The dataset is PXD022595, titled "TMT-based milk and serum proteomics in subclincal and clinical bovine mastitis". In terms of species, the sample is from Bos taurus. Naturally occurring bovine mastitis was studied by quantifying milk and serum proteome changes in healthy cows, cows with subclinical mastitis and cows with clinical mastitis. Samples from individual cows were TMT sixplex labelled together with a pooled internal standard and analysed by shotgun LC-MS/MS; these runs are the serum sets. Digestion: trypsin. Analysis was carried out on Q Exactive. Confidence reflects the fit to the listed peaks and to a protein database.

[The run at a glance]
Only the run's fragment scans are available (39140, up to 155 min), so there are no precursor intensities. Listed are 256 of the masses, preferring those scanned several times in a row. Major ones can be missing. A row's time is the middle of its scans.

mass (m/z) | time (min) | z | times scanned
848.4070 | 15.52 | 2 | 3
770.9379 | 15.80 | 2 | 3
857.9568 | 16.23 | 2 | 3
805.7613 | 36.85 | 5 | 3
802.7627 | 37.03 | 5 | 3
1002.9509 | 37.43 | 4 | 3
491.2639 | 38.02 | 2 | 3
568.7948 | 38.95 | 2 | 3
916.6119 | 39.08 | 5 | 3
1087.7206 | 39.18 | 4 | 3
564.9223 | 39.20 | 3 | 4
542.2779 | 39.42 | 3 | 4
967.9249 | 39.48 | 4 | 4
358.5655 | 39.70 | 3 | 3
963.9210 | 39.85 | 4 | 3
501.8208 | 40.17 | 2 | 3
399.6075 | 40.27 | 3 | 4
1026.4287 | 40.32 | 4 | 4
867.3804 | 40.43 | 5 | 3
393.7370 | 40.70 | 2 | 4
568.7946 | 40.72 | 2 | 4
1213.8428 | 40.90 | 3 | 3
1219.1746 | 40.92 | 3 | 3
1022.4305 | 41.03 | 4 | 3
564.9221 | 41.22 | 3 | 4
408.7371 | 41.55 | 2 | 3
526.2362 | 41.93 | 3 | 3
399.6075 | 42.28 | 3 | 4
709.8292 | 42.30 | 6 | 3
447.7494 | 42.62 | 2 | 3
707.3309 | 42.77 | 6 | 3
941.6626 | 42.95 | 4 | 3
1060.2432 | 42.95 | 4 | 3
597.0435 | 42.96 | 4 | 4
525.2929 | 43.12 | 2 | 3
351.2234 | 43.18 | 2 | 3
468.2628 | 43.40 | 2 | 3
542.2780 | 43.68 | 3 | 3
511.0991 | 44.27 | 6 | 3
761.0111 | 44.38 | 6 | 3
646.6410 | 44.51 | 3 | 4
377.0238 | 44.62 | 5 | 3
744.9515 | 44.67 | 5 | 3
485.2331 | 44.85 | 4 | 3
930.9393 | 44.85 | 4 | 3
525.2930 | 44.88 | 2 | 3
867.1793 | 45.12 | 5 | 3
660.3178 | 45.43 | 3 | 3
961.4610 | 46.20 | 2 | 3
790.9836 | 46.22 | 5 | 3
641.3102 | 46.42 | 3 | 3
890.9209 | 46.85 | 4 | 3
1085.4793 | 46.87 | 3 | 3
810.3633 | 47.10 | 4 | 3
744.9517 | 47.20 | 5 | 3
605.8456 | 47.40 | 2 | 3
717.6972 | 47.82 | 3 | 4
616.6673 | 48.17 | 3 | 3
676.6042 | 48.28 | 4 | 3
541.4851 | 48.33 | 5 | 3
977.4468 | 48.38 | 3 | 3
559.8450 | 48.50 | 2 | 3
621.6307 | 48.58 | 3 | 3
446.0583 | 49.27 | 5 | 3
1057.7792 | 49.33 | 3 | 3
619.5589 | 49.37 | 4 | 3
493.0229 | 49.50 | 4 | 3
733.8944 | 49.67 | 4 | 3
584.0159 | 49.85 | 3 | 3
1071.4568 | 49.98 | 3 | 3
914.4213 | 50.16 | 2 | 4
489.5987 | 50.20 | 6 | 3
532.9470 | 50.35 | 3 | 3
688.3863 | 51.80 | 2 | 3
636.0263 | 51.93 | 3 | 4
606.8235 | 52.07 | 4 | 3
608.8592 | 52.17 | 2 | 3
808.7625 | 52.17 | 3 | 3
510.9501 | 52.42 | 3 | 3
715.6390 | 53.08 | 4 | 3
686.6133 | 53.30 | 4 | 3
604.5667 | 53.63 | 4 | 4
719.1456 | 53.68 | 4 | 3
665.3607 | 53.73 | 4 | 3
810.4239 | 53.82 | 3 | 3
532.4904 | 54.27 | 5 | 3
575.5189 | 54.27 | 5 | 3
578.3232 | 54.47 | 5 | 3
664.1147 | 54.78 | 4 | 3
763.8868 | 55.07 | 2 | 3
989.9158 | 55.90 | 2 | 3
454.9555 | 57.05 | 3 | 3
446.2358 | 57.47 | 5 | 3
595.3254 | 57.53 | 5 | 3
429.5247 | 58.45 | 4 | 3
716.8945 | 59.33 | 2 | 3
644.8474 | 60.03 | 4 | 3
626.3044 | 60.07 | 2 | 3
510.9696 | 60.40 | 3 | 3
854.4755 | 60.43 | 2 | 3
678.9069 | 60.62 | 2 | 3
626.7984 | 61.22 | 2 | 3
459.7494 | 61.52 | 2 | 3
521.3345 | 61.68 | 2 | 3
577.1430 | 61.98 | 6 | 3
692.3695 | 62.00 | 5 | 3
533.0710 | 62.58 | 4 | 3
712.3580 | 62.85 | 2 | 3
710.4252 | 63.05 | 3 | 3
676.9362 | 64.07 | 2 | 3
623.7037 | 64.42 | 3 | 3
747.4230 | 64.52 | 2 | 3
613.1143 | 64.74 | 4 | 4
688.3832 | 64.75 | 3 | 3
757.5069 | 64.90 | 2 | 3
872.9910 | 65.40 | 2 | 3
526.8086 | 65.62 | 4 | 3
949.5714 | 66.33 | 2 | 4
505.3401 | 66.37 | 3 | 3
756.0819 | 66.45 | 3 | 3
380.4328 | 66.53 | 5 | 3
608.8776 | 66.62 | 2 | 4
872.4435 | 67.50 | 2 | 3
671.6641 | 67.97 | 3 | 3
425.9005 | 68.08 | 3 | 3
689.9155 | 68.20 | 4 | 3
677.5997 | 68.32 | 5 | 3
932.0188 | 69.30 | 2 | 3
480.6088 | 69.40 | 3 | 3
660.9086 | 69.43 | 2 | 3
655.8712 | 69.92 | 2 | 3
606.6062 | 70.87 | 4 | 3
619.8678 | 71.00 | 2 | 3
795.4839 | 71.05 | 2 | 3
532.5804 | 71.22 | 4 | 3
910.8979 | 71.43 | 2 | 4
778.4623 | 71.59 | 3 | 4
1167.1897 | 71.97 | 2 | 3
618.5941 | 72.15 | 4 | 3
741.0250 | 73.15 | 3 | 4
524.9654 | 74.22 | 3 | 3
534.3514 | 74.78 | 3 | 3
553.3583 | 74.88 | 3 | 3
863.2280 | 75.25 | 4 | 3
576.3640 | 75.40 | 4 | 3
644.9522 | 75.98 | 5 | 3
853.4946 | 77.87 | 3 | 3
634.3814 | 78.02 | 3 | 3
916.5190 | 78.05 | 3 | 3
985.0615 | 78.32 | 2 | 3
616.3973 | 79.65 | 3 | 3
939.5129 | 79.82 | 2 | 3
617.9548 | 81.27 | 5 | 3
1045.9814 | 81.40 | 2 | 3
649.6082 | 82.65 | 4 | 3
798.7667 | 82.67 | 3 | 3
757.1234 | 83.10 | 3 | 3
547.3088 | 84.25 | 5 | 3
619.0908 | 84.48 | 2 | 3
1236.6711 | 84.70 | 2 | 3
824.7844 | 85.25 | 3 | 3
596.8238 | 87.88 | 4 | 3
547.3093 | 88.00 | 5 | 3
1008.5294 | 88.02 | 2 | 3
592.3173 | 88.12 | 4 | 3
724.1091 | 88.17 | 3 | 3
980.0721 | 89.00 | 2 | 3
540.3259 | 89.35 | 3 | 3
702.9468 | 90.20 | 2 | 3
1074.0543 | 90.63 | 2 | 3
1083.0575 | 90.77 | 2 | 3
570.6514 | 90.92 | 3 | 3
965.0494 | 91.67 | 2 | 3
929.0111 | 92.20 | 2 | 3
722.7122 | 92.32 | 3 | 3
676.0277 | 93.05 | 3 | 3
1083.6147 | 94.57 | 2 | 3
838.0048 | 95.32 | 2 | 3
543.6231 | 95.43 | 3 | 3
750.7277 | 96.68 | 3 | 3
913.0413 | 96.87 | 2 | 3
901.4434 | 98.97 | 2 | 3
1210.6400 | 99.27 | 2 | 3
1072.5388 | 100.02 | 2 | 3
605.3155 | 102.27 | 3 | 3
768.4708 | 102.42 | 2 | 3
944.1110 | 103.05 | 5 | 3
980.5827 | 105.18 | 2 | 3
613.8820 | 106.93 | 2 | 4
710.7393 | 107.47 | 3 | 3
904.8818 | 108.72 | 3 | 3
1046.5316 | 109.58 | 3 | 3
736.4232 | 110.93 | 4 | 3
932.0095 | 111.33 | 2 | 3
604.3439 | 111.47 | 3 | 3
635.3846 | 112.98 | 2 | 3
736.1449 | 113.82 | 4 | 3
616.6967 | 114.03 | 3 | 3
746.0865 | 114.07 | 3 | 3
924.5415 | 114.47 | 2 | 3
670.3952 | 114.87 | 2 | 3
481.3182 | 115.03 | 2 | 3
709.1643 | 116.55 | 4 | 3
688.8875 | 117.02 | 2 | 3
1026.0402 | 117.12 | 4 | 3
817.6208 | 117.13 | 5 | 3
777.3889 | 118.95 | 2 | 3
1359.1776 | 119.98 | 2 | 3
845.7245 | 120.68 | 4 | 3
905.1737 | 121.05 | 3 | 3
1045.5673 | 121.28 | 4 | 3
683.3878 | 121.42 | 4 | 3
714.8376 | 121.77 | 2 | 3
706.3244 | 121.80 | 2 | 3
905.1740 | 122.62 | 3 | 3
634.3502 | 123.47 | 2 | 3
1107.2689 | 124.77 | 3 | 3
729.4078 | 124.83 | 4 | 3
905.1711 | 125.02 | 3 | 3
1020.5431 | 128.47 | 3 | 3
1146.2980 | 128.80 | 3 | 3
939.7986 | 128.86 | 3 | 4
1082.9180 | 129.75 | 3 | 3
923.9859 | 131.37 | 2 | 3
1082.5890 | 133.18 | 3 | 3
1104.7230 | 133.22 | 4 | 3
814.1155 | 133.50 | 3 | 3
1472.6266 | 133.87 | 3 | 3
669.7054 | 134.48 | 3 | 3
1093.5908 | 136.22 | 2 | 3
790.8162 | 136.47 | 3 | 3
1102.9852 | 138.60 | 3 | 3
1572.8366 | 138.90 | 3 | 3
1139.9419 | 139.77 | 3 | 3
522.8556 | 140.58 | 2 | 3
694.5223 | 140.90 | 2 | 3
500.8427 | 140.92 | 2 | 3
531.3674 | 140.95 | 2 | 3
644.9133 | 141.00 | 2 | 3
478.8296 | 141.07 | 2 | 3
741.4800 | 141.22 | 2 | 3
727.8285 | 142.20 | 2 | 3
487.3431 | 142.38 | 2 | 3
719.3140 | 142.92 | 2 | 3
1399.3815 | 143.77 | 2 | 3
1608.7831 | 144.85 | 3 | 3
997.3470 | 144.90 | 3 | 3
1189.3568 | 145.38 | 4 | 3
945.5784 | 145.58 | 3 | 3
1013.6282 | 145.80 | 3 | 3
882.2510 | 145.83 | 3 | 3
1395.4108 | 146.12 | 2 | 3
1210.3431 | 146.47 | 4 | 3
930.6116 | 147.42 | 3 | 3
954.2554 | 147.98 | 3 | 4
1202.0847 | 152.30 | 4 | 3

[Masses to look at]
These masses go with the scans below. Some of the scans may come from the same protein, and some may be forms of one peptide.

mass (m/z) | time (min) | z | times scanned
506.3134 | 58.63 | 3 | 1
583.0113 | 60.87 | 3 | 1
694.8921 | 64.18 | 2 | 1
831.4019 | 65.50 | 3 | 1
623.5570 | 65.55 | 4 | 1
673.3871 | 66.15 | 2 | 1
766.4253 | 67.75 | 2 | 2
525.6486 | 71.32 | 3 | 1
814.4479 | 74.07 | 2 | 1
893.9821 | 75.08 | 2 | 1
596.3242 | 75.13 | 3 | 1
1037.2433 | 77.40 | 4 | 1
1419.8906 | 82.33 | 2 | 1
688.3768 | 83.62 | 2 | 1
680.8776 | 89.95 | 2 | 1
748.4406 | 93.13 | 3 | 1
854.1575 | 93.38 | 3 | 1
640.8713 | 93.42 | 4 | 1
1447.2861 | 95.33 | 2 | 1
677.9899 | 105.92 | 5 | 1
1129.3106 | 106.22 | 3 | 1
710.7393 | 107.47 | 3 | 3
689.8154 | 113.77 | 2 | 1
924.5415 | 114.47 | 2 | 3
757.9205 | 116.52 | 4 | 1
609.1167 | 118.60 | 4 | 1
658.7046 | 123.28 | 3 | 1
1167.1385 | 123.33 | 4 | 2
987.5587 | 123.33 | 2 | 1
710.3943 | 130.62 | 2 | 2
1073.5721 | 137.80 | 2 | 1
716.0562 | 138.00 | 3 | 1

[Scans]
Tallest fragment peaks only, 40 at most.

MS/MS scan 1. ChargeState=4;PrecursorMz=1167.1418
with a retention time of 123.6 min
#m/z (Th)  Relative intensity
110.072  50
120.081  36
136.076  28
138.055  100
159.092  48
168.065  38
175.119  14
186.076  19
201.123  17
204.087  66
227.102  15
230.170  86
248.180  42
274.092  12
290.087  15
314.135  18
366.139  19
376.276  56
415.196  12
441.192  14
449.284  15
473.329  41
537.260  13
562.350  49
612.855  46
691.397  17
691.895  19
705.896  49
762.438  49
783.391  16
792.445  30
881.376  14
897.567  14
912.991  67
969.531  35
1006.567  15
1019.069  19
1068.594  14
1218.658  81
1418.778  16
Candidate sequences:
  (+229.16)-K(+229.16)YFPETWIWDLVVVSSSGVHEVEVTVPDTITEWK(+229.16) picked at isotope +2: fairly high, 90%
Protein: Alpha-2-macroglobulin (A2M, Q7SIH1)
Fragment annotation: 110.072 (imm. H), 120.081 (imm. F), 136.076 (imm. Y), 159.092 (imm. W), 201.123 (int(VT)), 227.102 (int(PE)), 230.170 (intact tag), 314.135 (int(PDT)), 376.276 (y(1)), 415.196 (int(IWD)), 449.284 (b(3)^2), 562.350 (y(2)), 612.855 (b(6)^2), 691.397 (y(3)), 705.896 (b(7)^2), 762.438 (b(8)^2), 792.445 (y(4)), 897.567 (b(3)), 912.991 (b(10)^2), 969.531 (b(11)^2), 1019.069 (b(12)^2), 1068.594 (b(13)^2), 1218.658 (y(8)), 1418.778 (y(10))

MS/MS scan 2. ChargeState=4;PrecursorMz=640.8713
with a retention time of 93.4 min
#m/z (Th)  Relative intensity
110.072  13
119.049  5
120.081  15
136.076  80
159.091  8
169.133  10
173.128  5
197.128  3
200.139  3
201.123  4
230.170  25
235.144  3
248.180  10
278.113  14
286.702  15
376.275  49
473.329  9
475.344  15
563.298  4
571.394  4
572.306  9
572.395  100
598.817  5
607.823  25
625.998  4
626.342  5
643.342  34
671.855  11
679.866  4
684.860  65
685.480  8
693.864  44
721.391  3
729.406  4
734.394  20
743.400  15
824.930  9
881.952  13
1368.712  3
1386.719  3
Candidate sequences:
  (+229.16)-MRPEAELSAATVYNLLPVK(+229.16): high, 99%
Protein: Alpha-2-macroglobulin (A2M, Q7SIH1)
Fragment annotation: 136.076 (imm. Y), 169.133 (int(PV-CO)), 173.128 (int(LS-CO)), 197.128 (int(PV)), 201.123 (int(LS)), 230.170 (intact tag), 278.113 (int(YN)), 286.702 (y(3)^2), 376.275 (y(1)), 475.344 (y(2)), 563.298 (b(8)-H2O^2), 572.306 (b(8)^2), 572.395 (y(3)), 598.817 (b(9)-H2O^2), 607.823 (b(9)^2), 643.342 (b(10)^2), 684.860 (b(11)-H2O^2), 685.480 (y(4)), 693.864 (b(11)^2), 734.394 (b(12)-H2O^2), 743.400 (b(4)), 824.930 (b(13)^2), 881.952 (b(14)^2), 1368.712 (b(11)-H2O), 1386.719 (b(11))

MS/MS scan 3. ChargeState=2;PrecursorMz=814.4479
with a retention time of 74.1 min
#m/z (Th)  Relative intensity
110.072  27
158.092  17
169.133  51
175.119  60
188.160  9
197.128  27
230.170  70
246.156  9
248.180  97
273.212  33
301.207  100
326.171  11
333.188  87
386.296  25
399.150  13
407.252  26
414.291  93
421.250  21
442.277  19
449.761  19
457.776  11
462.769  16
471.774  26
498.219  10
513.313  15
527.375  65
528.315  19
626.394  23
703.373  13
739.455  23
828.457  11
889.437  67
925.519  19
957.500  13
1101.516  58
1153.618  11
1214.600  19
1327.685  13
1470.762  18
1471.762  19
Candidate sequences:
  (+229.16)-AILPDGEVVGDSAR: high, 99%
Protein: Alpha-2-macroglobulin (A2M, Q7SIH1)
Fragment annotation: 158.092 (y(1)-NH3), 175.119 (y(1)), 230.170 (intact tag), 246.156 (y(2)), 273.212 (a(1)), 301.207 (b(1)), 326.171 (int(LPD)), 333.188 (y(3)), 386.296 (a(2)), 399.150 (int(PDGE)), 414.291 (b(2)), 498.219 (int(PDGEV)), 527.375 (b(3)), 703.373 (y(7)), 739.455 (b(5)), 889.437 (y(9)), 925.519 (b(7)), 1101.516 (y(11)), 1214.600 (y(12)), 1327.685 (y(13))

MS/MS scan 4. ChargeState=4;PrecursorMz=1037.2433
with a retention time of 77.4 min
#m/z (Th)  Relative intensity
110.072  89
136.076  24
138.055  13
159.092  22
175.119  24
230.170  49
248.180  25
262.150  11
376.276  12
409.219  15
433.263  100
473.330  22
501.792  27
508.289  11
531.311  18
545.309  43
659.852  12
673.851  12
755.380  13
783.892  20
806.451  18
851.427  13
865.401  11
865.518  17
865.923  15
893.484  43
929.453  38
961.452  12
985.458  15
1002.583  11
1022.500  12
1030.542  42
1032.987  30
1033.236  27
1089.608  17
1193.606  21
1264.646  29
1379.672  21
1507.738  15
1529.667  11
Candidate sequences:
  (+229.16)-YK(+229.16)DHSPC(+57.02)YGYQWLSEEHQDAYHSANLVFSR: high, 99%
Protein: Alpha-2-macroglobulin (A2M, Q7SIH1)
Fragment annotation: 110.072 (imm. H), 136.076 (imm. Y), 159.092 (imm. W), 175.119 (y(1)), 230.170 (intact tag), 262.150 (y(2)), 409.219 (y(3)), 433.263 (b(3)^2), 501.792 (b(4)^2), 508.289 (y(4)), 545.309 (b(5)^2), 673.851 (b(7)^2), 755.380 (b(8)^2), 783.892 (b(9)^2), 806.451 (y(7)), 865.518 (b(3)), 893.484 (y(8)), 929.453 (b(11)^2), 961.452 (b(19)^3), 1002.583 (b(4)), 1022.500 (b(12)^2), 1030.542 (y(9)), 1032.987 (precursor-NH3^4), 1033.236 (precursor-NH3^4 isotope), 1089.608 (b(5)), 1193.606 (y(10)), 1264.646 (y(11)), 1379.672 (y(12)), 1507.738 (y(13))

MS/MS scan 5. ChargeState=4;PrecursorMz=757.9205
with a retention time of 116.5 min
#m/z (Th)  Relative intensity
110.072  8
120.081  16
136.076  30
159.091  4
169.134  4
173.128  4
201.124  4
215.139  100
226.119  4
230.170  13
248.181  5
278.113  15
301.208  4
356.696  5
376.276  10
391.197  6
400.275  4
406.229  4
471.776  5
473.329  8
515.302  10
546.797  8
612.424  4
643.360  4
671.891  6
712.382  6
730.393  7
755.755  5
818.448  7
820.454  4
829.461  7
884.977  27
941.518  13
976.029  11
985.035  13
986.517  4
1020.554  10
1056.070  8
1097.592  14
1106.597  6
Candidate sequences:
  (+229.16)-AVDQSVLLMRPEAELSAATVYNLLPV: high, 99%
Protein: Alpha-2-macroglobulin (A2M, Q7SIH1)
Fragment annotation: 136.076 (imm. Y), 173.128 (int(LS-CO)), 201.124 (int(LS)), 215.139 (y(2)), 230.170 (intact tag), 278.113 (int(YN)), 301.208 (b(1)), 391.197 (int(YNL)), 400.275 (b(2)), 515.302 (b(3)), 643.360 (b(4)), 671.891 (b(10)^2), 712.382 (b(5)-H2O), 730.393 (b(5)), 820.454 (b(13)^2), 829.461 (b(6)), 884.977 (b(14)^2), 941.518 (b(15)^2), 976.029 (b(16)-H2O^2), 985.035 (b(16)^2), 1020.554 (b(17)^2), 1056.070 (b(18)^2), 1097.592 (b(19)-H2O^2), 1106.597 (b(19)^2)

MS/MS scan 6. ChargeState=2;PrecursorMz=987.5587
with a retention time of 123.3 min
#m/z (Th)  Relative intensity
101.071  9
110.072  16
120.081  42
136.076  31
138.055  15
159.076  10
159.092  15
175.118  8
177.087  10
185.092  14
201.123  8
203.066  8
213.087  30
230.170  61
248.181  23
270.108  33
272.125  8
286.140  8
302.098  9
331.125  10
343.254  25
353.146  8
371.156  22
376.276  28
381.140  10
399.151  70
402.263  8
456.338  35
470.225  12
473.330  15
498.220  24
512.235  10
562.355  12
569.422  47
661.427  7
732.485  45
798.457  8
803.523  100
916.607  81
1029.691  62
Candidate sequences:
  (+229.16)-LLIYAILPDGEVVGDSA: high, 99%
Protein: Alpha-2-macroglobulin (A2M, Q7SIH1)
Fragment annotation: 136.076 (imm. Y), 159.076 (y(2)-H2O), 177.087 (y(2)), 185.092 (int(PD-CO)), 203.066 (int(DS)), 213.087 (int(PD)), 230.170 (intact tag), 270.108 (int(PDG)), 272.125 (int(VGD)), 286.140 (int(GEV)), 302.098 (int(DGE)), 331.125 (y(4)-H2O), 343.254 (b(1)), 399.151 (int(PDGE)), 456.338 (b(2)), 498.220 (int(PDGEV)), 569.422 (b(3)), 732.485 (b(4)), 803.523 (b(5)), 916.607 (b(6)), 1029.691 (b(7))

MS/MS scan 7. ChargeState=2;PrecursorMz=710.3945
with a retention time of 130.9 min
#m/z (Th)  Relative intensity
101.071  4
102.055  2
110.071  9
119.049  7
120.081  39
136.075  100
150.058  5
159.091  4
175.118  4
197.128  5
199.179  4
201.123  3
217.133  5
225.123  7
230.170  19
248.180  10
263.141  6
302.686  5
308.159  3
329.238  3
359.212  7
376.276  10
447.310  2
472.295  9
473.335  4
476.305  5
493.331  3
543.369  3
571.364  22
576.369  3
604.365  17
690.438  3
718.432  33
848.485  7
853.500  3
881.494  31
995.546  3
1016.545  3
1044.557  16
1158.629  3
Candidate sequences:
  (+229.16)-ELVFYYLIM: high, 99%
Protein: Alpha-2-macroglobulin (A2M, Q7SIH1)
Fragment annotation: 102.055 (imm. E), 120.081 (imm. F), 136.075 (imm. Y), 150.058 (y(1)), 230.170 (intact tag), 263.141 (y(2)), 359.212 (b(1)), 472.295 (b(2)), 543.369 (a(3)), 571.364 (b(3)), 690.438 (a(4)), 718.432 (b(4)), 853.500 (a(5)), 881.494 (b(5)), 1044.557 (b(6))

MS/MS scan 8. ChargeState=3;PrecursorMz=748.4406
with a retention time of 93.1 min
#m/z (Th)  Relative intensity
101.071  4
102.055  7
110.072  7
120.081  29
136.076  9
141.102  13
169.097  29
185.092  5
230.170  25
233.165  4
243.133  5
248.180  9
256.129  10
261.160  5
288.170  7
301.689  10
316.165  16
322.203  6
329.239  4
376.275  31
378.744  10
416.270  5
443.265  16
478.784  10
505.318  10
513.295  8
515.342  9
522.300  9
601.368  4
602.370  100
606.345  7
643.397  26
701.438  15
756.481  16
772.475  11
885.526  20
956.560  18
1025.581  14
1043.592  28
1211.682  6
Candidate sequences:
  (+229.16)-VSVQLEASPAFLAVPEK(+229.16): high, 99%
Protein: Alpha-2-macroglobulin (A2M, Q7SIH1)
Fragment annotation: 101.071 (imm. Q), 102.055 (imm. E), 120.081 (imm. F), 141.102 (int(PA-CO)), 169.097 (int(PA)), 185.092 (int(SP)), 230.170 (intact tag), 233.165 (int(FL-CO)), 243.133 (int(LE)), 256.129 (int(ASP)), 261.160 (int(FL)), 301.689 (y(3)^2), 316.165 (int(PAF)), 329.239 (b(1)), 376.275 (y(1)), 416.270 (b(2)), 505.318 (y(2)), 515.342 (b(3)), 602.370 (y(3)), 643.397 (b(4)), 701.438 (y(4)), 756.481 (b(5)), 772.475 (y(5)), 885.526 (b(6)), 956.560 (b(7)), 1025.581 (b(8)-H2O), 1043.592 (b(8)), 1211.682 (b(10))

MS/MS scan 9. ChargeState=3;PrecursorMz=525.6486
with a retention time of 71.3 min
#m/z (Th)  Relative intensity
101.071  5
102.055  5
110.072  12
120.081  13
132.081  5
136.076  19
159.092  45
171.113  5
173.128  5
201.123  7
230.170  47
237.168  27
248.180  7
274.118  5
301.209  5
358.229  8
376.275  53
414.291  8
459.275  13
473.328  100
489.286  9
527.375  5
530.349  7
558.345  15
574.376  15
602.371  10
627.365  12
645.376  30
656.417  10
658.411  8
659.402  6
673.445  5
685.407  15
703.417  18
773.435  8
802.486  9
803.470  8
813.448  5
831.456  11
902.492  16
Candidate sequences:
  (+229.16)-QTVSWAVTPK(+229.16): high, 99%
Protein: Alpha-2-macroglobulin (A2M, Q7SIH1)
Fragment annotation: 101.071 (imm. Q), 159.092 (imm. W), 171.113 (int(AV)), 173.128 (int(TV-CO)), 201.123 (int(TV)), 230.170 (intact tag), 237.168 (y(2)^2), 274.118 (int(SW)), 358.229 (b(1)), 376.275 (y(1)), 459.275 (b(2)), 473.328 (y(2)), 530.349 (a(3)), 558.345 (b(3)), 574.376 (y(3)), 627.365 (b(4)-H2O), 645.376 (b(4)), 656.417 (y(4)-NH3), 673.445 (y(4)), 813.448 (b(5)-H2O), 831.456 (b(5)), 902.492 (b(6))

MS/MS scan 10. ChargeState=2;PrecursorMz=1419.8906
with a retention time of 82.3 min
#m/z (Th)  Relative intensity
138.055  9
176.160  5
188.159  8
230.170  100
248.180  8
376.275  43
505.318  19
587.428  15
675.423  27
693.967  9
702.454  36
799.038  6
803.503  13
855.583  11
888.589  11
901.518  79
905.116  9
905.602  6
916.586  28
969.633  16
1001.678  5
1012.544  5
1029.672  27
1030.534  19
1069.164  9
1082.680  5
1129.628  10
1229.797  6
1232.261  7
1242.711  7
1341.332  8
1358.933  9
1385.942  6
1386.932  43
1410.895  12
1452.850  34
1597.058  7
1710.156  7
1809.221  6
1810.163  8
Candidate sequences:
  (+229.16)-K(+229.16)DTIIK(+229.16)PLLVEPEGLEK(+229.16): high, 99%
Protein: Alpha-2-macroglobulin (A2M, Q7SIH1)
Fragment annotation: 230.170 (intact tag), 376.275 (y(1)), 505.318 (y(2)), 587.428 (b(1)), 675.423 (y(4)), 702.454 (b(2)), 799.038 (b(8)^2), 803.503 (b(3)), 855.583 (b(9)^2), 888.589 (a(4)), 901.518 (y(6)), 905.116 (b(10)^2), 916.586 (b(4)), 969.633 (b(11)^2), 1001.678 (a(5)), 1012.544 (y(7)-H2O), 1029.672 (b(5)), 1069.164 (y(15)^2), 1082.680 (b(13)^2), 1129.628 (y(8)), 1232.261 (b(16)^2), 1242.711 (y(9)), 1358.933 (a(6)), 1386.932 (b(6)), 1410.895 (precursor-H2O^2), 1452.850 (y(11)), 1597.058 (b(8)), 1710.156 (b(9)), 1809.221 (b(10))

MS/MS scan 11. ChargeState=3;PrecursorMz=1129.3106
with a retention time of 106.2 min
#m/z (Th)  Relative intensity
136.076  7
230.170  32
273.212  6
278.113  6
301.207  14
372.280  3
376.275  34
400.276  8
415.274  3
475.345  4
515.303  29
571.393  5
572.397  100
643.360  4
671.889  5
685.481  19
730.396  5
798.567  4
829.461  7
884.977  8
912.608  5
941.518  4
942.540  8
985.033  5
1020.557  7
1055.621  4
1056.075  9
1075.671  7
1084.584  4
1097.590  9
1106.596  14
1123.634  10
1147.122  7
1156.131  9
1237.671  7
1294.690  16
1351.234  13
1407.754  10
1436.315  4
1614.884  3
Against scan 5, this peptide measures about 357.26 Da heavier. Shared peaks include that scan's b(6), b(10)^2, b(14)^2, b(15)^2, b(16)^2, b(17)^2, b(18)^2 and b(19)^2. Moved by the same mass: that scan's y(2) to 572.397 (y(3) here).
Candidate sequences:
  (+229.16)-AVDQSVLLMRPEAELSAATVYNLLPVK(+229.16): high, 99%
Protein: Alpha-2-macroglobulin (A2M, Q7SIH1)
Fragment annotation: 136.076 (imm. Y), 230.170 (intact tag), 273.212 (a(1)), 278.113 (int(YN)), 301.207 (b(1)), 372.280 (a(2)), 376.275 (y(1)), 400.276 (b(2)), 475.345 (y(2)), 515.303 (b(3)), 572.397 (y(3)), 643.360 (b(4)), 671.889 (b(10)^2), 685.481 (y(4)), 730.396 (b(5)), 798.567 (y(5)), 829.461 (b(6)), 884.977 (b(14)^2), 912.608 (y(6)), 941.518 (b(15)^2), 942.540 (b(7)), 985.033 (b(16)^2), 1020.557 (b(17)^2), 1055.621 (b(8)), 1056.075 (b(18)^2), 1075.671 (y(7)), 1097.590 (b(19)-H2O^2), 1106.596 (b(19)^2), 1123.634 (precursor-NH3^3), 1147.122 (b(20)-H2O^2), 1156.131 (b(20)^2), 1237.671 (b(21)^2), 1294.690 (b(22)^2), 1351.234 (b(23)^2), 1407.754 (b(24)^2), 1436.315 (y(24)^2)

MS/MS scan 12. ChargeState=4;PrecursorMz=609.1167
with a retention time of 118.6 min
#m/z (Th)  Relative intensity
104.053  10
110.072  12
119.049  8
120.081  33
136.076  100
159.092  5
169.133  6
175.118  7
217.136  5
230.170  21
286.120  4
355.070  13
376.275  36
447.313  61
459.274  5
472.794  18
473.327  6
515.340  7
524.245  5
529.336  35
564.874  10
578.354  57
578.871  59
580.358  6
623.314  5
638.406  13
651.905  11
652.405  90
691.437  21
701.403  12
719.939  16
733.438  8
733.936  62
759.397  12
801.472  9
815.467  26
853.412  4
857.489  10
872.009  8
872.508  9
Candidate sequences:
  (+229.16)-DLK(+229.16)ELVFYYLIMAK(+229.16): high, 99%
Protein: Alpha-2-macroglobulin (A2M, Q7SIH1)
Fragment annotation: 104.053 (imm. M), 120.081 (imm. F), 136.076 (imm. Y), 230.170 (intact tag), 376.275 (y(1)), 447.313 (y(2)), 472.794 (b(4)^2), 529.336 (b(5)^2), 578.354 (y(3)), 578.871 (b(6)^2), 652.405 (b(7)^2), 691.437 (y(4)), 733.936 (b(8)^2), 815.467 (b(9)^2), 872.009 (b(10)^2), 872.508 (b(10)^2 isotope)

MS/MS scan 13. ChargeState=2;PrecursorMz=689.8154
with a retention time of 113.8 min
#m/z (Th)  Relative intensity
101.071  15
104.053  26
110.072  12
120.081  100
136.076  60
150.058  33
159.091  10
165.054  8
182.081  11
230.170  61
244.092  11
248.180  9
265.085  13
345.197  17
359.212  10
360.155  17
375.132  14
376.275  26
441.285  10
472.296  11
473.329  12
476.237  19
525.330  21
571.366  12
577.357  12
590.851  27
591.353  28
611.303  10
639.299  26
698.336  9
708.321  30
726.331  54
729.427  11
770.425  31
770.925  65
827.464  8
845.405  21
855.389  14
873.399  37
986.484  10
Candidate sequences:
  (+229.16)-DMYSFLQDM: high, 99%
Protein: Alpha-2-macroglobulin (A2M, Q7SIH1)
Fragment annotation: 101.071 (imm. Q), 104.053 (imm. M), 120.081 (imm. F), 136.076 (imm. Y), 150.058 (y(1)), 230.170 (intact tag), 244.092 (int(QD)), 265.085 (y(2)), 345.197 (b(1)), 375.132 (y(3)-H2O), 476.237 (b(2)), 611.303 (a(3)), 639.299 (b(3)), 698.336 (a(4)), 708.321 (b(4)-H2O), 726.331 (b(4)), 845.405 (a(5)), 855.389 (b(5)-H2O), 873.399 (b(5)), 986.484 (b(6))

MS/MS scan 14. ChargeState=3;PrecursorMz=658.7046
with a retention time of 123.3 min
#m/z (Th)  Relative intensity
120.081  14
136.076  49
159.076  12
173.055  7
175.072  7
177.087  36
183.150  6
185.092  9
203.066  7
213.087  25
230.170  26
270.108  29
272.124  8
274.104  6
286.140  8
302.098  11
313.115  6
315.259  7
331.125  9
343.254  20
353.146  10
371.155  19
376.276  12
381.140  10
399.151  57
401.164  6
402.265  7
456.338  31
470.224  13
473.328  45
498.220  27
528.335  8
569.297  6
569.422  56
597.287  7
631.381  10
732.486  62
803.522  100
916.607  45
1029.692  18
The same neutral mass as scan 6, at another charge and at about the same time. Shared peaks include scan 6's b(1), b(2), b(3), b(4), b(5), b(6), b(7) and y(2).
Candidate sequences:
  (+229.16)-LLIYAILPDGEVVGDSA: high, 99%
Protein: Alpha-2-macroglobulin (A2M, Q7SIH1)
Fragment annotation: 136.076 (imm. Y), 159.076 (y(2)-H2O), 173.055 (int(DG)), 175.072 (int(DS-CO)), 177.087 (y(2)), 185.092 (int(PD-CO)), 203.066 (int(DS)), 213.087 (int(PD)), 230.170 (intact tag), 270.108 (int(PDG)), 272.124 (int(VGD)), 274.104 (y(3)-H2O), 286.140 (int(GEV)), 302.098 (int(DGE)), 315.259 (a(1)), 331.125 (y(4)-H2O), 343.254 (b(1)), 399.151 (int(PDGE)), 401.164 (int(DGEV)), 456.338 (b(2)), 498.220 (int(PDGEV)), 569.422 (b(3)), 597.287 (int(PDGEVV)), 732.486 (b(4)), 803.522 (b(5)), 916.607 (b(6)), 1029.692 (b(7))

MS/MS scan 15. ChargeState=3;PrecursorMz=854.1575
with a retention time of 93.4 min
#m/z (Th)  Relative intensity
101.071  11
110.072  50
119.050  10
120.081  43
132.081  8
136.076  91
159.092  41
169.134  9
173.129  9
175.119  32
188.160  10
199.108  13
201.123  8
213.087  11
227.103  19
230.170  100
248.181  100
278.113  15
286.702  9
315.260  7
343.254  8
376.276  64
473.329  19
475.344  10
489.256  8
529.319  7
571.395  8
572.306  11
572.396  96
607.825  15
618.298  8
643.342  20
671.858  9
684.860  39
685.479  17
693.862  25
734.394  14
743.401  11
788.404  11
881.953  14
The same neutral mass as scan 2, in a different charge state and at about the same time. Recurring here: that scan's b(10)^2, b(11)^2, b(14)^2, y(1), y(2), y(3), y(3)^2 and y(4).
Candidate sequences:
  (+229.16)-MRPEAELSAATVYNLLPVK(+229.16): high, 99%
Protein: Alpha-2-macroglobulin (A2M, Q7SIH1)
Fragment annotation: 136.076 (imm. Y), 173.129 (int(LS-CO)), 199.108 (int(PE-CO)), 201.123 (int(LS)), 227.103 (int(PE)), 230.170 (intact tag), 278.113 (int(YN)), 286.702 (y(3)^2), 376.276 (y(1)), 475.344 (y(2)), 572.306 (b(8)^2), 572.396 (y(3)), 607.825 (b(9)^2), 643.342 (b(10)^2), 684.860 (b(11)-H2O^2), 685.479 (y(4)), 693.862 (b(11)^2), 734.394 (b(12)-H2O^2), 743.401 (b(4)), 881.953 (b(14)^2)

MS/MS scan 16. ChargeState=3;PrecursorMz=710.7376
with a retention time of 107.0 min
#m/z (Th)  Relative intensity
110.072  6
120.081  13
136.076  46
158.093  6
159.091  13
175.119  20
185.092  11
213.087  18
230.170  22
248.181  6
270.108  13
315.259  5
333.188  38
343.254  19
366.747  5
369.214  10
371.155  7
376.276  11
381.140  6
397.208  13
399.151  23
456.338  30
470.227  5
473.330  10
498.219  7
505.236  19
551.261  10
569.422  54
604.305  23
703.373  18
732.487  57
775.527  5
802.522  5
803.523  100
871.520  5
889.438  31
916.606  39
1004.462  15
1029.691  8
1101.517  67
Relative to scan 6, this peptide measures about 156.09 Da heavier. The peaks in common include scan 6's b(1), b(2), b(3), b(4), b(5), b(6) and b(7).
Candidate sequences:
  (+229.16)-LLIYAILPDGEVVGDSAR: high, 99%
Protein: Alpha-2-macroglobulin (A2M, Q7SIH1)
Fragment annotation: 136.076 (imm. Y), 158.093 (y(1)-NH3), 175.119 (y(1)), 185.092 (int(PD-CO)), 213.087 (int(PD)), 230.170 (intact tag), 270.108 (int(PDG)), 315.259 (a(1)), 333.188 (y(3)), 343.254 (b(1)), 399.151 (int(PDGE)), 456.338 (b(2)), 498.219 (int(PDGEV)), 505.236 (y(5)), 551.261 (y(11)^2), 569.422 (b(3)), 604.305 (y(6)), 703.373 (y(7)), 732.487 (b(4)), 775.527 (a(5)), 803.523 (b(5)), 889.438 (y(9)), 916.606 (b(6)), 1004.462 (y(10)), 1029.691 (b(7)), 1101.517 (y(11))

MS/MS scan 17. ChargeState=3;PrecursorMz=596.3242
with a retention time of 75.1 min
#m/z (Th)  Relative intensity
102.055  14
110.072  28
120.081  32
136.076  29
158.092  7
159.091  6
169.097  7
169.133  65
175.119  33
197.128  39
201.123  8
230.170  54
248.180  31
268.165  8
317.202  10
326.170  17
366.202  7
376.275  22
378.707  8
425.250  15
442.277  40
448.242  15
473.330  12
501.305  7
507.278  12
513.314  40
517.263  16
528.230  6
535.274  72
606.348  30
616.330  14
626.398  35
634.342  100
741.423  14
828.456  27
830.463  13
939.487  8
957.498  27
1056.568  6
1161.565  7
Candidate sequences:
  (+229.16)-SMSVPVESDIAPVAR: high, 99%
Protein: Alpha-2-macroglobulin (A2M, Q7SIH1)
Fragment annotation: 102.055 (imm. E), 158.092 (y(1)-NH3), 169.097 (int(AP)), 169.133 (int(VP-CO)), 175.119 (y(1)), 197.128 (int(VP)), 230.170 (intact tag), 268.165 (int(APV)), 317.202 (b(1)), 326.170 (int(PVE)), 425.250 (y(4)-NH3), 442.277 (y(4)), 448.242 (b(2)), 507.278 (a(3)), 513.314 (y(5)), 517.263 (b(3)-H2O), 528.230 (int(PVESD)), 535.274 (b(3)), 606.348 (a(4)), 616.330 (b(4)-H2O), 626.398 (y(6)), 634.342 (b(4)), 741.423 (y(7)), 828.456 (y(8)), 830.463 (b(6)), 939.487 (y(9)-H2O), 957.498 (y(9)), 1056.568 (y(10)), 1161.565 (b(9))

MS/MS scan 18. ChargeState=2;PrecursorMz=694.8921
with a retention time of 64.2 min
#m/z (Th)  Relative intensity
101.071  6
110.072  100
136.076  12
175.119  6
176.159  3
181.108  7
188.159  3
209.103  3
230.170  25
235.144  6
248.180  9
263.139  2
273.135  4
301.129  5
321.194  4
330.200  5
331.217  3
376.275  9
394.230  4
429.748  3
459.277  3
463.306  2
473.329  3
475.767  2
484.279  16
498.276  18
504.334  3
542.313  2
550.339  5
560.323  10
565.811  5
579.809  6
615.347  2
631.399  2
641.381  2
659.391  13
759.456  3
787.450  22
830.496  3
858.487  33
Candidate sequences:
  (+229.16)-TQTVQAHYVL: high, 99%
Protein: Alpha-2-macroglobulin (A2M, Q7SIH1)
Fragment annotation: 101.071 (imm. Q), 110.072 (imm. H), 136.076 (imm. Y), 181.108 (int(AH-CO)), 209.103 (int(AH)), 230.170 (intact tag), 235.144 (int(YV-CO)), 263.139 (int(YV)), 273.135 (int(HY-CO)), 301.129 (int(HY)), 331.217 (b(1)), 394.230 (y(3)), 459.277 (b(2)), 498.276 (b(7)^2), 542.313 (b(3)-H2O), 560.323 (b(3)), 579.809 (b(8)^2), 631.399 (a(4)), 641.381 (b(4)-H2O), 659.391 (b(4)), 759.456 (a(5)), 787.450 (b(5)), 830.496 (a(6)), 858.487 (b(6))

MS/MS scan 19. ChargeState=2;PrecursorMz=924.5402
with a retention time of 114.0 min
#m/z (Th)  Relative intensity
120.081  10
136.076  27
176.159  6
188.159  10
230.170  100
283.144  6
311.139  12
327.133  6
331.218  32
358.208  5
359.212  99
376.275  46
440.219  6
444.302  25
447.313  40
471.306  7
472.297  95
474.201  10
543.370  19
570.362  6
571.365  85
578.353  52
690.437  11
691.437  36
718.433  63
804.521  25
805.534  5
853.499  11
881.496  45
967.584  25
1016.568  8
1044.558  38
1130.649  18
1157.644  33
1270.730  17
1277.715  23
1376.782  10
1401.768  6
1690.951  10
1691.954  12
Compared with scan 7, this peptide measures about 428.29 Da heavier. Recurring here: that scan's b(1), b(2), b(3), b(4), b(5) and b(6). Moved by the same mass: scan 7's y(1) to 578.353 (y(3) here), y(2) to 691.437 (y(4) here).
Candidate sequences:
  (+229.16)-ELVFYYLIMAK(+229.16): high, 99%
Protein: Alpha-2-macroglobulin (A2M, Q7SIH1)
Fragment annotation: 120.081 (imm. F), 136.076 (imm. Y), 230.170 (intact tag), 283.144 (int(FY-CO)), 311.139 (int(FY)), 327.133 (int(YY)), 331.218 (a(1)), 359.212 (b(1)), 376.275 (y(1)), 440.219 (int(YYL)), 444.302 (a(2)), 447.313 (y(2)), 472.297 (b(2)), 474.201 (int(FYY)), 543.370 (a(3)), 571.365 (b(3)), 578.353 (y(3)), 690.437 (a(4)), 691.437 (y(4)), 718.433 (b(4)), 804.521 (y(5)), 853.499 (a(5)), 881.496 (b(5)), 967.584 (y(6)), 1016.568 (a(6)), 1044.558 (b(6)), 1130.649 (y(7)), 1157.644 (b(7)), 1270.730 (b(8)), 1277.715 (y(8)), 1376.782 (y(9)), 1401.768 (b(9))

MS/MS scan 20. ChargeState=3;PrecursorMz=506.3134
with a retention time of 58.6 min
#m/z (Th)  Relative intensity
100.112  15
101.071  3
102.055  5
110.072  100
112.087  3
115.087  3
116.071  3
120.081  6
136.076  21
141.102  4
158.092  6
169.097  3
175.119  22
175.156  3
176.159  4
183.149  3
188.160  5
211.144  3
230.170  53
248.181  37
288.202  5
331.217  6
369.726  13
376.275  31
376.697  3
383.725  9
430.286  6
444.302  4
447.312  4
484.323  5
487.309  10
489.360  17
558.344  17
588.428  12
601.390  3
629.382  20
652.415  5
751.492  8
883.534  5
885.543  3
Candidate sequences:
  (+229.16)-TVQAHYVLK(+229.16): high, 99%
Protein: Alpha-2-macroglobulin (A2M, Q7SIH1)
Fragment annotation: 101.071 (imm. Q), 110.072 (imm. H), 136.076 (imm. Y), 230.170 (intact tag), 331.217 (b(1)), 376.275 (y(1)), 383.725 (b(5)^2), 430.286 (b(2)), 489.360 (y(2)), 558.344 (b(3)), 588.428 (y(3)), 601.390 (a(4)), 629.382 (b(4)), 751.492 (y(4))

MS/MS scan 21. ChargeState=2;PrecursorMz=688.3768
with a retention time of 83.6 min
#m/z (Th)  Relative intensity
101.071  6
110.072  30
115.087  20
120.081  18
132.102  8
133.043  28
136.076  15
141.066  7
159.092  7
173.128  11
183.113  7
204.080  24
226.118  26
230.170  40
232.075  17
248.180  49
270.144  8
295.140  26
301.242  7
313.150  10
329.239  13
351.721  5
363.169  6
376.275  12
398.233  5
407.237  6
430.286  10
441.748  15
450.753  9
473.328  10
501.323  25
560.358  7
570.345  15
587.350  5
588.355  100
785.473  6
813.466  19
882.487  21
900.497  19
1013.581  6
Candidate sequences:
  (+229.16)-VTASPQSLC(+57.02)AL: high, 99%
Protein: Alpha-2-macroglobulin (A2M, Q7SIH1)
Fragment annotation: 101.071 (imm. Q), 132.102 (y(1)), 133.043 (imm. C(cam)), 230.170 (intact tag), 295.140 (int(SPQ-H2O)), 301.242 (a(1)), 313.150 (int(SPQ)), 329.239 (b(1)), 363.169 (y(3)), 430.286 (b(2)), 473.328 (a(3)), 501.323 (b(3)), 560.358 (a(4)), 570.345 (b(4)-H2O), 588.355 (b(4)), 785.473 (a(6)), 813.466 (b(6)), 882.487 (b(7)-H2O), 900.497 (b(7)), 1013.581 (b(8))

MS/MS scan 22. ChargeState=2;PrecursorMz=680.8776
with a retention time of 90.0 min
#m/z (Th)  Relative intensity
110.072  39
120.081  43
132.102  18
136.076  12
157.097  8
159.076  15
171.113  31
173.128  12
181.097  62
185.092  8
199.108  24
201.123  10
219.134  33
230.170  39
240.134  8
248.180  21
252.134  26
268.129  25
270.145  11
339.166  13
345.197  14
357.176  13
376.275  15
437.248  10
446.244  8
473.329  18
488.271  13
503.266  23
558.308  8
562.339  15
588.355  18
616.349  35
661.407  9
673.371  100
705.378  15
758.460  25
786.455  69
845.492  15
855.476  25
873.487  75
Candidate sequences:
  (+229.16)-DTGLGLSPTASL: high, 99%
Protein: Alpha-2-macroglobulin (A2M, Q7SIH1)
Fragment annotation: 132.102 (y(1)), 157.097 (int(SP-CO)), 159.076 (int(TG)), 171.113 (int(GL)), 181.097 (int(PT-H2O)), 185.092 (int(SP)), 199.108 (int(PT)), 201.123 (y(2)-H2O), 219.134 (y(2)), 230.170 (intact tag), 252.134 (int(PTA-H2O)), 270.145 (int(PTA)), 345.197 (b(1)), 357.176 (int(SPTA)), 446.244 (b(2)), 488.271 (y(5)), 503.266 (b(3)), 588.355 (a(4)), 616.349 (b(4)), 673.371 (b(5)), 758.460 (a(6)), 786.455 (b(6)), 845.492 (a(7)), 855.476 (b(7)-H2O), 873.487 (b(7))

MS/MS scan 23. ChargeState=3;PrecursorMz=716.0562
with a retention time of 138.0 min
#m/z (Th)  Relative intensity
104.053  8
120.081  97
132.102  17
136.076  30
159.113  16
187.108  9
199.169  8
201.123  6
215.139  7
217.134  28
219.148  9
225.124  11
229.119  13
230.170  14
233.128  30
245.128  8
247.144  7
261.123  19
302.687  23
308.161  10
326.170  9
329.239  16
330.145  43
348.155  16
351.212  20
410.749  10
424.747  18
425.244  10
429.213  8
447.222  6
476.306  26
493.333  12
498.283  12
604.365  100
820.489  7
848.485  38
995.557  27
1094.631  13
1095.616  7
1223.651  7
Candidate sequences:
  (+229.16)-VFQPFFVELTMPYSVI: high, 99%
Protein: Alpha-2-macroglobulin (A2M, Q7SIH1)
Fragment annotation: 104.053 (imm. M), 120.081 (imm. F), 132.102 (y(1)), 136.076 (imm. Y), 159.113 (int(SV-CO)), 187.108 (int(SV)), 201.123 (int(VE-CO)), 215.139 (int(LT)), 217.134 (int(PF-CO)), 219.148 (int(FV-CO)), 229.119 (int(VE)), 230.170 (intact tag), 233.128 (int(PY-CO)), 245.128 (int(PF)), 247.144 (int(FV)), 261.123 (int(PY)), 329.239 (b(1)), 330.145 (int(PYS-H2O)), 348.155 (int(PYS)), 447.222 (int(PYSV)), 476.306 (b(2)), 604.365 (b(3)), 820.489 (a(5)), 848.485 (b(5)), 995.557 (b(6)), 1094.631 (b(7))

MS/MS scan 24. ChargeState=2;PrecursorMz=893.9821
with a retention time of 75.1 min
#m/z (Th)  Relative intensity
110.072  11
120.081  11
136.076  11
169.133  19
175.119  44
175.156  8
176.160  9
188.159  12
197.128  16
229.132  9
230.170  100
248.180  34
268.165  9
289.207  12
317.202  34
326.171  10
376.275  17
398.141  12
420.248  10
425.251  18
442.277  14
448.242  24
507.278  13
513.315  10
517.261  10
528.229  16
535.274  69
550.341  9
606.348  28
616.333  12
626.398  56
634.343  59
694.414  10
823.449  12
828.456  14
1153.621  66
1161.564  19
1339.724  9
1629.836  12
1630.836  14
The same neutral mass as scan 17, at another charge and at about the same time. Recurring here: that scan's b(3), b(4), b(9), y(1), y(4), y(5), y(6) and y(8).
Candidate sequences:
  (+229.16)-SMSVPVESDIAPVAR: high, 99%
Protein: Alpha-2-macroglobulin (A2M, Q7SIH1)
Fragment annotation: 169.133 (int(VP-CO)), 175.119 (y(1)), 197.128 (int(VP)), 229.132 (y(2)-NH3), 230.170 (intact tag), 268.165 (int(APV)), 289.207 (a(1)), 317.202 (b(1)), 326.171 (int(PVE)), 420.248 (a(2)), 425.251 (y(4)-NH3), 442.277 (y(4)), 448.242 (b(2)), 507.278 (a(3)), 513.315 (y(5)), 517.261 (b(3)-H2O), 528.229 (int(PVESD)), 535.274 (b(3)), 606.348 (a(4)), 616.333 (b(4)-H2O), 626.398 (y(6)), 634.343 (b(4)), 828.456 (y(8)), 1153.621 (y(11)), 1161.564 (b(9)), 1339.724 (y(13))

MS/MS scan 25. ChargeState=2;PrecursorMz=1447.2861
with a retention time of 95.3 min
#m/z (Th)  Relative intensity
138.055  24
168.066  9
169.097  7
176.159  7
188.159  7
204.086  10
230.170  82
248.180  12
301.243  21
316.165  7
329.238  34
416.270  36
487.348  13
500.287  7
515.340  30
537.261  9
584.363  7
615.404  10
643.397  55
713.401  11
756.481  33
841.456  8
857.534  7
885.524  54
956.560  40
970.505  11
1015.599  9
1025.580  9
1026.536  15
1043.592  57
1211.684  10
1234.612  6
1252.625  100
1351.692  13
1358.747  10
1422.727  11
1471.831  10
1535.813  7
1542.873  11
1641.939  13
Compared with scan 8, the neutral mass is about 650.26 Da heavier. Shared peaks include scan 8's b(2), b(3), b(4), b(5), b(6), b(7), b(8) and b(10). Shifted by that mass: that scan's y(1) to 1026.536 (y(6) here), y(3) to 1252.625 (y(8) here), y(4) to 1351.692 (y(9) here), y(5) to 1422.727 (y(10) here).
Candidate sequences:
  (+229.16)-VSVQLEASPAFLAVPEK(+229.16)EQETY: high, 99%
Protein: Alpha-2-macroglobulin (A2M, Q7SIH1)
Fragment annotation: 169.097 (int(PA)), 230.170 (intact tag), 301.243 (a(1)), 316.165 (int(PAF)), 329.238 (b(1)), 416.270 (b(2)), 487.348 (a(3)), 500.287 (int(PAFLA)), 515.340 (b(3)), 584.363 (int(PEK(+229.16))), 615.404 (a(4)), 643.397 (b(4)), 713.401 (int(PEK(+229.16)E)), 756.481 (b(5)), 841.456 (int(PEK(+229.16)EQ)), 857.534 (a(6)), 885.524 (b(6)), 956.560 (b(7)), 970.505 (int(PEK(+229.16)EQE)), 1015.599 (a(8)), 1025.580 (b(8)-H2O), 1026.536 (y(6)), 1043.592 (b(8)), 1211.684 (b(10)), 1234.612 (y(8)-H2O), 1252.625 (y(8)), 1351.692 (y(9)), 1358.747 (b(11)), 1422.727 (y(10)), 1471.831 (b(12)), 1535.813 (y(11)), 1542.873 (b(13)), 1641.939 (b(14))

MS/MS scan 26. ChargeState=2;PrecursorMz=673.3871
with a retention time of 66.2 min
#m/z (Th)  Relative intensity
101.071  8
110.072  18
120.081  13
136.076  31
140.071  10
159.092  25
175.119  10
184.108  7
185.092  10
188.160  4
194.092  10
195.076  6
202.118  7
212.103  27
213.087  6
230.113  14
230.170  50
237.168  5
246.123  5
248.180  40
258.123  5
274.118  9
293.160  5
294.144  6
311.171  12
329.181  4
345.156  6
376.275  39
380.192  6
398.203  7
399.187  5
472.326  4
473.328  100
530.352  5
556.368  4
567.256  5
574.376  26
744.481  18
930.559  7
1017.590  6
Compared with scan 9, the neutral mass is about 229.16 Da lighter. The peaks in common include scan 9's y(1), y(2) and y(3). Moved by the same mass: scan 9's b(2) to 230.113, b(3) to 329.181.
Candidate sequences:
  QTVSWAVTPK(+229.16): high, 99%
Protein: Alpha-2-macroglobulin (A2M, Q7SIH1)
Fragment annotation: 101.071 (a(1)), 159.092 (imm. W), 202.118 (a(2)), 212.103 (b(2)-H2O), 213.087 (b(2)-NH3), 230.113 (b(2)), 230.170 (intact tag), 246.123 (int(SW-CO)), 258.123 (int(WA)), 274.118 (int(SW)), 311.171 (b(3)-H2O), 329.181 (b(3)), 345.156 (int(SWA)), 376.275 (y(1)), 398.203 (b(4)-H2O), 399.187 (b(4)-NH3), 473.328 (y(2)), 556.368 (y(3)-H2O), 574.376 (y(3)), 744.481 (y(5)), 930.559 (y(6)), 1017.590 (y(7))

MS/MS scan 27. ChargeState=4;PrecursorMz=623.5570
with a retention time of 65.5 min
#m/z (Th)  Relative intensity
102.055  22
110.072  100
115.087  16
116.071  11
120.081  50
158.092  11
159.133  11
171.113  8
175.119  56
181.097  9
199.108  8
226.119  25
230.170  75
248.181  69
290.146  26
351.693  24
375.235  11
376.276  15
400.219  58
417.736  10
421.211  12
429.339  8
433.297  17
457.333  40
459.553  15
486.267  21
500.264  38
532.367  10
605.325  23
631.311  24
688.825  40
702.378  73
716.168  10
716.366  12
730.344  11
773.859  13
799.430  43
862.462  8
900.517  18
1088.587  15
Candidate sequences:
  (+229.16)-NRDFVHFDDTSEPPTETVR: fairly high, 90%
Protein: Alpha-2-macroglobulin (A2M, Q7SIH1)
Fragment annotation: 102.055 (imm. E), 110.072 (imm. H), 120.081 (imm. F), 158.092 (y(1)-NH3), 171.113 (int(PT-CO)), 175.119 (y(1)), 181.097 (int(PT-H2O)), 199.108 (int(PT)), 230.170 (intact tag), 351.693 (y(6)^2), 375.235 (y(3)), 400.219 (y(7)^2), 486.267 (y(4)-H2O), 605.325 (y(5)), 702.378 (y(6)), 730.344 (b(10)-NH3^2), 773.859 (b(11)-NH3^2), 799.430 (y(7))

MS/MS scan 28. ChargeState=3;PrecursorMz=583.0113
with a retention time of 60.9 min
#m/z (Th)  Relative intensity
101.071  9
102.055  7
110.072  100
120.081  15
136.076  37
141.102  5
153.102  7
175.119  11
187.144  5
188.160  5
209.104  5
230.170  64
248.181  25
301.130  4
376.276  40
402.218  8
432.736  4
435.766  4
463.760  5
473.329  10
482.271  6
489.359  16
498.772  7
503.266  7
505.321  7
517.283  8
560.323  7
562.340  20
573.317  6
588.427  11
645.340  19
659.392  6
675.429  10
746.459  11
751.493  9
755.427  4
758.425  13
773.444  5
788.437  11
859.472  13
Compared with scan 20, the neutral mass is about 230.09 Da heavier. Recurring here: scan 20's y(1), y(2), y(3) and y(4). Shifted by that mass, divided by the ion's charge: that scan's b(3) to 788.437 (b(5) here), b(4) to 859.472 (b(6) here), b(5)^2 to 498.772 (b(7)^2 here).
Candidate sequences:
  (+229.16)-TQTVQ(+0.98)AHYVLK(+229.16): high, 99%
Protein: Alpha-2-macroglobulin (A2M, Q7SIH1)
Fragment annotation: 101.071 (imm. Q), 110.072 (imm. H), 136.076 (imm. Y), 209.104 (int(AH)), 230.170 (intact tag), 301.130 (int(HY)), 376.276 (y(1)), 489.359 (y(2)), 498.772 (b(7)^2), 560.323 (b(3)), 588.427 (y(3)), 659.392 (b(4)), 751.493 (y(4)), 788.437 (b(5)), 859.472 (b(6))

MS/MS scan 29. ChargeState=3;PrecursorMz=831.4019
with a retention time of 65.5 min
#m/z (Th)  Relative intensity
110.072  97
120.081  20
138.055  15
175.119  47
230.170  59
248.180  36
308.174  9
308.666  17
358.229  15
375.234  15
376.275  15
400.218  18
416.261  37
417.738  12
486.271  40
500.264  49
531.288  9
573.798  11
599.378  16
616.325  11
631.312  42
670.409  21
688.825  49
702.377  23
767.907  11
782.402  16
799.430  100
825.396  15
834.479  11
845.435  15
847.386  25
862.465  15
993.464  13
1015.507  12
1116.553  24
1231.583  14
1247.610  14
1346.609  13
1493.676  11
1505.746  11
Against scan 27, this peptide measures about 0.98 Da heavier. Recurring here: scan 27's y(1), y(3), y(6), y(7) and y(7)^2.
Candidate sequences:
  (+229.16)-N(+0.98)RDFVHFDDTSEPPTETVR: fairly high, 90%
Protein: Alpha-2-macroglobulin (A2M, Q7SIH1)
Fragment annotation: 110.072 (imm. H), 120.081 (imm. F), 175.119 (y(1)), 230.170 (intact tag), 308.666 (b(3)^2), 375.234 (y(3)), 400.218 (y(7)^2), 486.271 (y(4)-H2O), 500.264 (b(6)^2), 573.798 (b(7)^2), 616.325 (b(3)), 631.312 (b(8)^2), 688.825 (b(9)^2), 702.377 (y(6)), 782.402 (y(7)-NH3), 799.430 (y(7)), 825.396 (precursor-H2O^3), 845.435 (b(5)-NH3), 847.386 (b(12)^2), 862.465 (b(5)), 1015.507 (y(9)), 1116.553 (y(10)), 1231.583 (y(11)), 1346.609 (y(12)), 1493.676 (y(13))

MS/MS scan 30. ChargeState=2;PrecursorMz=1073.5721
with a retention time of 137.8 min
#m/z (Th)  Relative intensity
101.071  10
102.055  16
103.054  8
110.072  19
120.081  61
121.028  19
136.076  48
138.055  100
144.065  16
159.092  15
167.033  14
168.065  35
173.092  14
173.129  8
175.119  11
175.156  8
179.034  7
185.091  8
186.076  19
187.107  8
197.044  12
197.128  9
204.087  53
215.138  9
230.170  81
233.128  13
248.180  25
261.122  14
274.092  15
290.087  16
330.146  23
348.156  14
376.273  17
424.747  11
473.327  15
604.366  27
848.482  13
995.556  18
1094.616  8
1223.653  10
Same neutral mass as scan 23, in a different charge state and at about the same time. Shared peaks include that scan's b(3), b(5), b(6) and b(7).
Candidate sequences:
  (+229.16)-VFQPFFVELTMPYSVI: low, 55%
Protein: Alpha-2-macroglobulin (A2M, Q7SIH1), if the peptide is right
Fragment annotation: 101.071 (imm. Q), 102.055 (imm. E), 120.081 (imm. F), 136.076 (imm. Y), 230.170 (intact tag), 330.146 (int(TMP)), 348.156 (int(PYS)), 604.366 (b(3)), 848.482 (b(5)), 995.556 (b(6)), 1094.616 (b(7)), 1223.653 (b(8))

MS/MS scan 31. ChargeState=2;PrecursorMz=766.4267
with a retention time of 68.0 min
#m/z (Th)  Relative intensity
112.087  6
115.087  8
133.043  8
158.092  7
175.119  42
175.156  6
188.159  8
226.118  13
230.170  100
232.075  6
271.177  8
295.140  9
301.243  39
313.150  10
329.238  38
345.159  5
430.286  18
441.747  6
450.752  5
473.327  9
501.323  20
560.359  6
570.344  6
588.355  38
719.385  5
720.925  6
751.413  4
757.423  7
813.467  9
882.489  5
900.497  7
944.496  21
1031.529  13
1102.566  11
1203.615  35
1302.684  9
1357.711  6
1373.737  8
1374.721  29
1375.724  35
Against scan 21, this peptide measures about 156.10 Da heavier. Recurring here: that scan's b(1), b(2), b(3), b(4), b(6) and b(7).
Candidate sequences:
  (+229.16)-VTASPQSLC(+57.02)ALR: high, 99%
Protein: Alpha-2-macroglobulin (A2M, Q7SIH1)
Fragment annotation: 112.087 (imm. R-NH3), 133.043 (imm. C(cam)), 158.092 (y(1)-NH3), 175.119 (y(1)), 226.118 (int(PQ)), 230.170 (intact tag), 232.075 (int(C(+57.02)A)), 271.177 (y(2)-NH3), 295.140 (int(SPQ-H2O)), 301.243 (a(1)), 313.150 (int(SPQ)), 329.238 (b(1)), 345.159 (int(LC(+57.02)A)), 430.286 (b(2)), 473.327 (a(3)), 501.323 (b(3)), 560.359 (a(4)), 570.344 (b(4)-H2O), 588.355 (b(4)), 719.385 (y(6)), 757.423 (precursor-H2O^2), 813.467 (b(6)), 882.489 (b(7)-H2O), 900.497 (b(7)), 944.496 (y(8)), 1031.529 (y(9)), 1102.566 (y(10)), 1203.615 (y(11))

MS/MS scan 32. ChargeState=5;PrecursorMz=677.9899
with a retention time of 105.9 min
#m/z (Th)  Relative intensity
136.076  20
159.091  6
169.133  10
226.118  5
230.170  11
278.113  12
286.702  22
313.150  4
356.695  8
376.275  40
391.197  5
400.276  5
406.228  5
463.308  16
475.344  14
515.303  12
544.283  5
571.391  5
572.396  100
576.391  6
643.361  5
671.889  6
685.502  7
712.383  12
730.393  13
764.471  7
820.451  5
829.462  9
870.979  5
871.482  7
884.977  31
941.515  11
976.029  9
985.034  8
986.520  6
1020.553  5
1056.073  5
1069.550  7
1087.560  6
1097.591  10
The same neutral mass as scan 11, at another charge and at about the same time. Recurring here: scan 11's b(14)^2, b(15)^2, b(16)^2, b(17)^2, b(18)^2, y(1), y(2) and y(3).
Candidate sequences:
  (+229.16)-AVDQSVLLMRPEAELSAATVYNLLPVK(+229.16): high, 99%
Protein: Alpha-2-macroglobulin (A2M, Q7SIH1)
Fragment annotation: 136.076 (imm. Y), 230.170 (intact tag), 278.113 (int(YN)), 286.702 (y(3)^2), 376.275 (y(1)), 391.197 (int(YNL)), 400.276 (b(2)), 475.344 (y(2)), 515.303 (b(3)), 572.396 (y(3)), 643.361 (b(4)), 671.889 (b(10)^2), 712.383 (b(5)-H2O), 730.393 (b(5)), 820.451 (b(13)^2), 829.462 (b(6)), 884.977 (b(14)^2), 941.515 (b(15)^2), 976.029 (b(16)-H2O^2), 985.034 (b(16)^2), 1020.553 (b(17)^2), 1056.073 (b(18)^2), 1097.591 (b(19)-H2O^2)

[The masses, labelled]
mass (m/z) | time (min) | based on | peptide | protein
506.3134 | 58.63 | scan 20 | (+229.16)-TVQAHYVLK(+229.16) | A2M
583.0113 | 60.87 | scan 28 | (+229.16)-TQTVQ(+0.98)AHYVLK(+229.16) | A2M
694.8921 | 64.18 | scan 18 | (+229.16)-TQTVQAHYVL | A2M
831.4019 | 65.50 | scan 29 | (+229.16)-N(+0.98)RDFVHFDDTSEPPTETVR | A2M
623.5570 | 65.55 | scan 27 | (+229.16)-NRDFVHFDDTSEPPTETVR | A2M
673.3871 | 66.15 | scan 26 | QTVSWAVTPK(+229.16) | A2M
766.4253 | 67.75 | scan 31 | (+229.16)-VTASPQSLC(+57.02)ALR | A2M
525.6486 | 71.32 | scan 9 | (+229.16)-QTVSWAVTPK(+229.16) | A2M
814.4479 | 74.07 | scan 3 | (+229.16)-AILPDGEVVGDSAR | A2M
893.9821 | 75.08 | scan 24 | (+229.16)-SMSVPVESDIAPVAR | A2M
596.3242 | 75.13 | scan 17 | (+229.16)-SMSVPVESDIAPVAR | A2M
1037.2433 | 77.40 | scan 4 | (+229.16)-YK(+229.16)DHSPC(+57.02)YGYQWLSEEHQDAYHSANLVFSR | A2M
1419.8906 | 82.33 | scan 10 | (+229.16)-K(+229.16)DTIIK(+229.16)PLLVEPEGLEK(+229.16) | A2M
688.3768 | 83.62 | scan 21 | (+229.16)-VTASPQSLC(+57.02)AL | A2M
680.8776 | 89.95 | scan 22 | (+229.16)-DTGLGLSPTASL | A2M
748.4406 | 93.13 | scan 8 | (+229.16)-VSVQLEASPAFLAVPEK(+229.16) | A2M
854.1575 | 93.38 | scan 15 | (+229.16)-MRPEAELSAATVYNLLPVK(+229.16) | A2M
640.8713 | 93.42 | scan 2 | (+229.16)-MRPEAELSAATVYNLLPVK(+229.16) | A2M
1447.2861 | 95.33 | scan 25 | (+229.16)-VSVQLEASPAFLAVPEK(+229.16)EQETY | A2M
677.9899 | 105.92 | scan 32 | (+229.16)-AVDQSVLLMRPEAELSAATVYNLLPVK(+229.16) | A2M
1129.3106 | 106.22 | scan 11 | (+229.16)-AVDQSVLLMRPEAELSAATVYNLLPVK(+229.16) | A2M
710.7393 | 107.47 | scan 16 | (+229.16)-LLIYAILPDGEVVGDSAR | A2M
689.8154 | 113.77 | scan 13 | (+229.16)-DMYSFLQDM | A2M
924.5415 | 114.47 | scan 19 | (+229.16)-ELVFYYLIMAK(+229.16) | A2M
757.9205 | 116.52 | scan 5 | (+229.16)-AVDQSVLLMRPEAELSAATVYNLLPV | A2M
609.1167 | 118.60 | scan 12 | (+229.16)-DLK(+229.16)ELVFYYLIMAK(+229.16) | A2M
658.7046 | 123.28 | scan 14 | (+229.16)-LLIYAILPDGEVVGDSA | A2M
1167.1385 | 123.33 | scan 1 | (+229.16)-K(+229.16)YFPETWIWDLVVVSSSGVHEVEVTVPDTITEWK(+229.16) picked at isotope +2 | A2M
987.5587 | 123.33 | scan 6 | (+229.16)-LLIYAILPDGEVVGDSA | A2M
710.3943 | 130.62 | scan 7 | (+229.16)-ELVFYYLIM | A2M
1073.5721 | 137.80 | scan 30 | (+229.16)-VFQPFFVELTMPYSVI (uncertain) | A2M, if the peptide is right
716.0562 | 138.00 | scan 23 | (+229.16)-VFQPFFVELTMPYSVI | A2M

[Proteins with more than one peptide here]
- Scans 1, 2, 3, 4, 5, 6, 7, 8, 9, 10, 11, 12, 13, 14, 15, 16, 17, 18, 19, 20, 21, 22, 23, 24, 25, 26, 27, 28, 29, 31 and 32: 25 peptides of Alpha-2-macroglobulin (A2M, Q7SIH1). These scans cover residues 425-454, 473-483, 489-502, 525-557, 587-625, 667-675, 716-768, 777-788, 790-805, 826-847, 855-864 and 897-913 of its 1510 residues. Scan 30 may belong here too.